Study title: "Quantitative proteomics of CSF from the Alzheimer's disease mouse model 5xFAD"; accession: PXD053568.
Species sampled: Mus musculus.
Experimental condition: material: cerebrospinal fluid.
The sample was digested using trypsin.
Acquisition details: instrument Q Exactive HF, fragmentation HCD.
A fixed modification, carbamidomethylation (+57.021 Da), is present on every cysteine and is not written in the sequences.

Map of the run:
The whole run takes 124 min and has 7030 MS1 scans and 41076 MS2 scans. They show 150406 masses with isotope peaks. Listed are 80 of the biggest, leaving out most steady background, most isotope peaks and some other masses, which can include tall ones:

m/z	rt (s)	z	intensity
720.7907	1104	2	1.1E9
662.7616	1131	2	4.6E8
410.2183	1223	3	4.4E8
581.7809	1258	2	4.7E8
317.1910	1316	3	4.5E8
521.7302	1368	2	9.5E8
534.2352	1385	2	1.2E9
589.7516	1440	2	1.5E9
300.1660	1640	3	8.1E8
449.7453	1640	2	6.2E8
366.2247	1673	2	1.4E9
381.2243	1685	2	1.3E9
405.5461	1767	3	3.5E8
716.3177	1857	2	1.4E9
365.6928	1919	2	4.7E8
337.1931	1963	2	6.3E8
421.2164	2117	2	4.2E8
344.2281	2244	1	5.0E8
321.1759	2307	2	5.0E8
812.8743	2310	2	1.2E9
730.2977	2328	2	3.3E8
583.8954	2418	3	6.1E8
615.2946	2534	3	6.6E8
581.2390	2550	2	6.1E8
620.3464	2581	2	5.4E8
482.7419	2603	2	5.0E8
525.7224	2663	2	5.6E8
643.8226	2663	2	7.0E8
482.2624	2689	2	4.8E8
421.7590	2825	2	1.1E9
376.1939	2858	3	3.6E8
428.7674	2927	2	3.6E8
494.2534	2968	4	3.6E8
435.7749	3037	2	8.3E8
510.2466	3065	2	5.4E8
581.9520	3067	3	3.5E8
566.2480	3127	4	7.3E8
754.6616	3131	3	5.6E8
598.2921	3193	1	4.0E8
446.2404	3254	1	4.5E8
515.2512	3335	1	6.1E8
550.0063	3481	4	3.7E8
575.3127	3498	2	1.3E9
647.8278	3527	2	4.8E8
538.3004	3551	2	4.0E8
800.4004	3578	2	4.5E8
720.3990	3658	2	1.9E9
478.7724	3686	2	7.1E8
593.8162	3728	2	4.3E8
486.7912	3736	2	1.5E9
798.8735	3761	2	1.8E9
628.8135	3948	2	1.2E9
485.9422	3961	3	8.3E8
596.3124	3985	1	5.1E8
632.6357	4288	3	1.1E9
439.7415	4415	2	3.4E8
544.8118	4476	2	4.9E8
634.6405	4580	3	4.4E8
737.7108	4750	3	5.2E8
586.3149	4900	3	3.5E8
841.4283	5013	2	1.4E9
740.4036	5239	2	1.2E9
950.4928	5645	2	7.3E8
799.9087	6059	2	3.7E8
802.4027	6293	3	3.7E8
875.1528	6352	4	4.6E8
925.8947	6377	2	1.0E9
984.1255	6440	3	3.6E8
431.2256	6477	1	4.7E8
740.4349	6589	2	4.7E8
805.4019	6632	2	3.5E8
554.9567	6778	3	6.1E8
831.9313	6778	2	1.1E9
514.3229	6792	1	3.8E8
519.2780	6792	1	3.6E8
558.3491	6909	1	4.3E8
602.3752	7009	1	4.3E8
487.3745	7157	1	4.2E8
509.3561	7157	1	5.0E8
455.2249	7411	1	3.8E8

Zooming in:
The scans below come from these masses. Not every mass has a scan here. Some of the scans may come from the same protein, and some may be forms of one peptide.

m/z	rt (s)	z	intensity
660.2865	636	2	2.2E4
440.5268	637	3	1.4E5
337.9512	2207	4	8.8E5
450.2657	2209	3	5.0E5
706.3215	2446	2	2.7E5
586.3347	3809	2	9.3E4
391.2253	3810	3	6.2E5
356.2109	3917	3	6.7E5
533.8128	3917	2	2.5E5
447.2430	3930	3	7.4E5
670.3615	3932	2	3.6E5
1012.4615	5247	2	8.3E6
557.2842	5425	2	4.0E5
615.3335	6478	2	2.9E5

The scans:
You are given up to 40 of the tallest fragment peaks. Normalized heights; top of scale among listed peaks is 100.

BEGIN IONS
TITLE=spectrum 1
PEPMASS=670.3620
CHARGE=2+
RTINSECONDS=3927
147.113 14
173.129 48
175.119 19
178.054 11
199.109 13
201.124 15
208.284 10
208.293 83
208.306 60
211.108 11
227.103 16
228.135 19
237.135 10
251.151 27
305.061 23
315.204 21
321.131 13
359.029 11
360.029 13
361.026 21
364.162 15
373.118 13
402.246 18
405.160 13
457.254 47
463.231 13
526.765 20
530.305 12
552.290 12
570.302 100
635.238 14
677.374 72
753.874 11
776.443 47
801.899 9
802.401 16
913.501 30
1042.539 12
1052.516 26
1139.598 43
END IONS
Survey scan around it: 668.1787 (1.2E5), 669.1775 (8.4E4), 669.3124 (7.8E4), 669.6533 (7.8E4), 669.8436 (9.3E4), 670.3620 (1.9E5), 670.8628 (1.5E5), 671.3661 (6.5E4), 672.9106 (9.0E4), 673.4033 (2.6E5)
Possible identities:
1) SLPEHVFQGLGR 0.99
Peak identities:
a2	173.13
y1	175.12
int. PE-28	199.11
b2	201.12
int. PE	227.10
int. GLG	228.14
int. HV	237.14
int. PEH	364.16
y4	402.25
y8(2+)	457.25
int. PEHV	463.23
y5	530.31
y10(2+)	570.30
y6	677.37
y7	776.44
y8	913.50
y9	1042.54
y10	1139.60

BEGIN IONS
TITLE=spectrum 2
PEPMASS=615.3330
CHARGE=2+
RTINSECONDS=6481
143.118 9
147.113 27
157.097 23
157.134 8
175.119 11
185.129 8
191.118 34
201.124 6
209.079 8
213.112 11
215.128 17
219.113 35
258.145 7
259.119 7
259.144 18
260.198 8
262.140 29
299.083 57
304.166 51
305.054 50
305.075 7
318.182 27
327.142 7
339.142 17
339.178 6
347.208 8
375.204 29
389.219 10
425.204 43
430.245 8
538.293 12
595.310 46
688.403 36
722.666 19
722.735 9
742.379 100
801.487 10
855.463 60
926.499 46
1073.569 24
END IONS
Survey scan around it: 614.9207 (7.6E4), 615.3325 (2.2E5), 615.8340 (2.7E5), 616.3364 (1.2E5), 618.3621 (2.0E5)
Possible identities:
1) GVFAIFGLYDK 0.99
Peak identities:
y1	147.11
b2	157.10
int. AI-28	157.13
int. AI	185.13
int. FA-28	191.12
int. FA	219.11
y2	262.14
b3	304.17
int. VFA	318.18
a4	347.21
b4	375.20
int. AIFG	389.22
y3	425.20
y4	538.29
y5	595.31
y6	742.38
y7	855.46
y8	926.50
y9	1073.57

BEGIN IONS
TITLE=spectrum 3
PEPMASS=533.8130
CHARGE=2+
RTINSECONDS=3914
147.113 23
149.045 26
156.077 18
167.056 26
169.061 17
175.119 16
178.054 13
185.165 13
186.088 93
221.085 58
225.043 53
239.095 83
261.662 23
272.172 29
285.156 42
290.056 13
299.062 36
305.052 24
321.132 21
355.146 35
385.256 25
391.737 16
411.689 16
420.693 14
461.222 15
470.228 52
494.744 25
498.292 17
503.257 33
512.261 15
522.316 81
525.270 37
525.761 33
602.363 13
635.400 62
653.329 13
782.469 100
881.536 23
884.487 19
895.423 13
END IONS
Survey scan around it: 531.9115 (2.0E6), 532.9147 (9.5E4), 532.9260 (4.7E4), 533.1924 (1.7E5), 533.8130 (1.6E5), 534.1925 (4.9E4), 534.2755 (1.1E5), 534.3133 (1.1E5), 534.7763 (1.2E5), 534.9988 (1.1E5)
Possible identities:
1) ANVFIHLPR 0.99
Peak identities:
b2-17	169.06
y1	175.12
b2	186.09
y4(2+)	261.66
y2	272.17
b3	285.16
y3	385.26
y6(2+)	391.74
y8(2+)	498.29
y4	522.32
y5	635.40
y6	782.47
y7	881.54

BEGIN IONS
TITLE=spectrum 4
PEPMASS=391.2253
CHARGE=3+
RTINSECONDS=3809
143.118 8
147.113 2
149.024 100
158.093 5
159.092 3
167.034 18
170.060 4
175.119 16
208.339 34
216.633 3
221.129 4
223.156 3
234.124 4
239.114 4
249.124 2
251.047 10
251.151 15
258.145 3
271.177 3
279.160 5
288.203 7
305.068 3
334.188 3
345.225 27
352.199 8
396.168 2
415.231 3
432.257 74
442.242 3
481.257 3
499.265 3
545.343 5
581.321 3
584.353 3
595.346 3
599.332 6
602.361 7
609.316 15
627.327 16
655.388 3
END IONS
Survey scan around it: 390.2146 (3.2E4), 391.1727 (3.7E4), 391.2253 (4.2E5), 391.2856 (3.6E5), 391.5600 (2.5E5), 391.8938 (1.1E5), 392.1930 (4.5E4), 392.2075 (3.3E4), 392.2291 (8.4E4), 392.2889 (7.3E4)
Possible identities:
1) LHTFAGLSGLR 0.99
Peak identities:
y1-17	158.09
y1	175.12
y4(2+)	216.63
int. TF-28	221.13
a2	223.16
int. HT	239.11
int. TF	249.12
b2	251.15
int. GLS	258.15
y2-17	271.18
y2	288.20
b3-18	334.19
y3	345.23
b3	352.20
y4-17	415.23
y4	432.26
b4-18	481.26
b4	499.27
y5	545.34
y6-18	584.35
a6	599.33
y6	602.36
b6-18	609.32
b6	627.33
y7-18	655.39

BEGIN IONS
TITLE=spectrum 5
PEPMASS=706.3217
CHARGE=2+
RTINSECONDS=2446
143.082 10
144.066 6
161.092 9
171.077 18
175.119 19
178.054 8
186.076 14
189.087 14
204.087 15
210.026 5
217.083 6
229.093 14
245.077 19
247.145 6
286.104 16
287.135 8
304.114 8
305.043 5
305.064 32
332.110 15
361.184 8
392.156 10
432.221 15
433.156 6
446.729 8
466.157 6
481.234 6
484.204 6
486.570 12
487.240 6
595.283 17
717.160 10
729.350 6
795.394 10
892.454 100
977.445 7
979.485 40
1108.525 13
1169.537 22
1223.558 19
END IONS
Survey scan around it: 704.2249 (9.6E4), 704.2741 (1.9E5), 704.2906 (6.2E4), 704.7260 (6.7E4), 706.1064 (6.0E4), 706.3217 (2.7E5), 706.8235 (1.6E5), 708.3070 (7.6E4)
Possible identities:
1) STDESPSLYAADR 0.99
Peak identities:
int. AA	143.08
a2	161.09
b2-18	171.08
y1	175.12
b2	189.09
int. TD	217.08
int. DE	245.08
b3-18	286.10
b3	304.11
int. DES	332.11
y3	361.18
y4	432.22
b4	433.16
y8(2+)	446.73
y5	595.28
y7	795.39
y8	892.45
y9	979.49
y10	1108.53
y11	1223.56

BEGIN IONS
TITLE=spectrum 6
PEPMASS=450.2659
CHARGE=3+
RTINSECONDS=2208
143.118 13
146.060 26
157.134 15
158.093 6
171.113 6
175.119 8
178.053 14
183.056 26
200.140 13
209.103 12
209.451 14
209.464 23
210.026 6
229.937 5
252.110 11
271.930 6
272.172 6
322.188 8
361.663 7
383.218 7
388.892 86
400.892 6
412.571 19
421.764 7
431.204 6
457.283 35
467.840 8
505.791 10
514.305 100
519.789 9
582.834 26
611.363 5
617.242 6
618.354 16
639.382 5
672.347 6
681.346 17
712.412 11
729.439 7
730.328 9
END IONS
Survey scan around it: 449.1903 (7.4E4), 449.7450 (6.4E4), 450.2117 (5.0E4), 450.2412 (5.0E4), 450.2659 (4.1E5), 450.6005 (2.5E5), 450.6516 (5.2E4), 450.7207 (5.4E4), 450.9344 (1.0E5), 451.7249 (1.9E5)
Possible identities:
1) LAHNAITSLRPR 0.99
Peak identities:
a2	157.13
y1-17	158.09
y1	175.12
int. AH	209.10
int. HN	252.11
y2	272.17
b3	322.19
y10(3+)	388.89
y11(3+)	412.57
y7(2+)	421.76
y8(2+)	457.28
y9-17(2+)	505.79
y9(2+)	514.31
y10(2+)	582.83
y5-17	611.36
y11(2+)	618.35
y6-17	712.41
y6	729.44

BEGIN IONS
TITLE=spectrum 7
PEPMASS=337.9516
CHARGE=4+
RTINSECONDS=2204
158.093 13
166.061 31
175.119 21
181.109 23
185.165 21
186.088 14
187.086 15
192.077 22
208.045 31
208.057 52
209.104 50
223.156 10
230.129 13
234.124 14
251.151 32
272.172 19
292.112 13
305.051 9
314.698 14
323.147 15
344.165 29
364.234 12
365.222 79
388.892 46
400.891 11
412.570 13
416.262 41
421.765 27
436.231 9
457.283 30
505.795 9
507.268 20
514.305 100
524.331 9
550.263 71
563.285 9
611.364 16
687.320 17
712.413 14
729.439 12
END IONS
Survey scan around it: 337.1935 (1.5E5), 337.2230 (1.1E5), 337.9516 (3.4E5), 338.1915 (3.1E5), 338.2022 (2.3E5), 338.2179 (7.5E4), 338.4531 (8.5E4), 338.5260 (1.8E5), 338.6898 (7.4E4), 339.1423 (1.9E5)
Same neutral mass as scan 6, in a different charge state and at about the same time. Recurring here: scan 6's y1, y2, y6, y7(2+), y8(2+), y9(2+), y10(3+) and y11(3+).
Possible identities:
1) LAHNAITSLRPR 0.99
Peak identities:
y1-17	158.09
y1	175.12
int. AH-28	181.11
int. NA	186.09
int. AH	209.10
y2	272.17
y5(2+)	314.70
int. AHN	323.15
y6(2+)	365.22
y10(3+)	388.89
y11(3+)	412.57
y7(2+)	421.77
b4	436.23
y8(2+)	457.28
y9-17(2+)	505.80
b5	507.27
y9(2+)	514.31
y4-17	524.33
y5-17	611.36
y6-17	712.41
y6	729.44

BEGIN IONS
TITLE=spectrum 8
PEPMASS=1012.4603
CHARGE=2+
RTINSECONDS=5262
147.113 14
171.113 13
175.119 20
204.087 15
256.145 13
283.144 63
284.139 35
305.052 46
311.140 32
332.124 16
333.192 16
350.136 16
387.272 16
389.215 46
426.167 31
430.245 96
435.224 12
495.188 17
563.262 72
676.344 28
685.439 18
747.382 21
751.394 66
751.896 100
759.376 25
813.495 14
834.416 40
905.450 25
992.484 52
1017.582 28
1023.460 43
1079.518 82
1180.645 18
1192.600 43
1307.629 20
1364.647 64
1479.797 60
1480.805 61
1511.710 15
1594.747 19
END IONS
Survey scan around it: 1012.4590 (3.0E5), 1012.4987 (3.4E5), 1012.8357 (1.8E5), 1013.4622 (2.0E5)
Possible identities:
1) YFDSFGDLSSASAIM(ox)GN(deam)PK 0.80
2) something unlisted 0.20
Peak identities:
y1	147.11
a2	283.14
b2	311.14
int. FDS	350.14
b3	426.17
b4-18	495.19
y5	563.26
y6	676.34
y7	747.38
y8	834.42
y9	905.45
y10	992.48
y11	1079.52
y12	1192.60
y13	1307.63
y14	1364.65
y15	1511.71

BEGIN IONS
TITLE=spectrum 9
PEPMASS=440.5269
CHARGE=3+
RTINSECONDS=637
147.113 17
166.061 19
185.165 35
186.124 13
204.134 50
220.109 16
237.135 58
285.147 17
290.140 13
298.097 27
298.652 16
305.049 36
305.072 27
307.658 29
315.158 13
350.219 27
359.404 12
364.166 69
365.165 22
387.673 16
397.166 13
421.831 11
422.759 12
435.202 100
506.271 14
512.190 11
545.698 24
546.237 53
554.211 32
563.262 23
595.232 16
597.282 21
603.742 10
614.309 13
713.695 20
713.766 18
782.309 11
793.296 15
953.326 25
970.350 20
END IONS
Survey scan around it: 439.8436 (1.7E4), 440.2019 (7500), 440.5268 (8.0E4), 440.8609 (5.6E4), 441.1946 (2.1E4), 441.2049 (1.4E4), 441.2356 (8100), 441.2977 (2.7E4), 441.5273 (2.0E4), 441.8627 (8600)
Possible identities:
1) IVHCSCQACGK 0.99
Peak identities:
y1	147.11
a2	185.17
y2-18	186.12
y2	204.13
int. VH	237.14
b5-18(2+)	290.14
int. HC	298.10
b3	350.22
y3	364.17
int. VHC	397.17
y4	435.20
y9-17(2+)	545.70
y5-17	546.24
y9(2+)	554.21
y5	563.26
y10-17(2+)	595.23
b5	597.28
y10(2+)	603.74
y7-17	793.30
y8-17	953.33
y8	970.35

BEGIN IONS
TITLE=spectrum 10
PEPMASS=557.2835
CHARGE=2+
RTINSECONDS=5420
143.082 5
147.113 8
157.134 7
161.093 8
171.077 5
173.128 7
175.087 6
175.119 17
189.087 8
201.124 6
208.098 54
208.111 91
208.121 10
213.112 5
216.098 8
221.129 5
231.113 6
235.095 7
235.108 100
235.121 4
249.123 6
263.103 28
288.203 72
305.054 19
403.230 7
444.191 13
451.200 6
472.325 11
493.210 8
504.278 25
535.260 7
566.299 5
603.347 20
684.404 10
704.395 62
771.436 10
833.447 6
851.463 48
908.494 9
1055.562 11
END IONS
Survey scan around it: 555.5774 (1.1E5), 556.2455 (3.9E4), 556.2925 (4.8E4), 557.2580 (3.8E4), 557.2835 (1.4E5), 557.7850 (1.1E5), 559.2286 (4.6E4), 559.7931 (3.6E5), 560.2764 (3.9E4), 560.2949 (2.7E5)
Possible identities:
1) DFFTVTDLR 0.99
Peak identities:
int. TV-28	173.13
y1	175.12
int. TV	201.12
int. FT-28	221.13
int. FT-18	231.11
a2	235.11
int. FT	249.12
b2	263.10
y2	288.20
y3	403.23
b4-18	493.21
y4	504.28
y5	603.35
y6	704.40
y7-18	833.45
y7	851.46

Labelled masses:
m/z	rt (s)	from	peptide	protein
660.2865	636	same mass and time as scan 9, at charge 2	IVHCSCQACGK	Nbl1
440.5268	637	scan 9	IVHCSCQACGK	Nbl1
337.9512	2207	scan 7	LAHNAITSLRPR	Igfals
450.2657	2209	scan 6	LAHNAITSLRPR	Igfals
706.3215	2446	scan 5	STDESPSLYAADR	Grp
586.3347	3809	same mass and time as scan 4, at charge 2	LHTFAGLSGLR	Igfals
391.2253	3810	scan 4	LHTFAGLSGLR	Igfals
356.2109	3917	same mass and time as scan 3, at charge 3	ANVFIHLPR	Igfals
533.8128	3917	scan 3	ANVFIHLPR	Igfals
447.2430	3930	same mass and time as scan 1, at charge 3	SLPEHVFQGLGR	Igfals
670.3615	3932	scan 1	SLPEHVFQGLGR	Igfals
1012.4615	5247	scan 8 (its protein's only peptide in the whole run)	YFDSFGDLSSASAIM(ox)GN(deam)PK (uncertain)	Hbb-b2 (or a close relative), if the peptide is right (rests on one peptide)
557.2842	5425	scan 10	DFFTVTDLR	Ntng1
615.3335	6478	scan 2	GVFAIFGLYDK	Gria4

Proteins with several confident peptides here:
- Scans 1, 3, 4, 6 and 7: 4 peptides of Insulin-like growth factor-binding protein complex acid labile subunit (Igfals, P70389). These scans cover residues 235-243, 297-308, 376-387 and 403-413 of its 603 residues.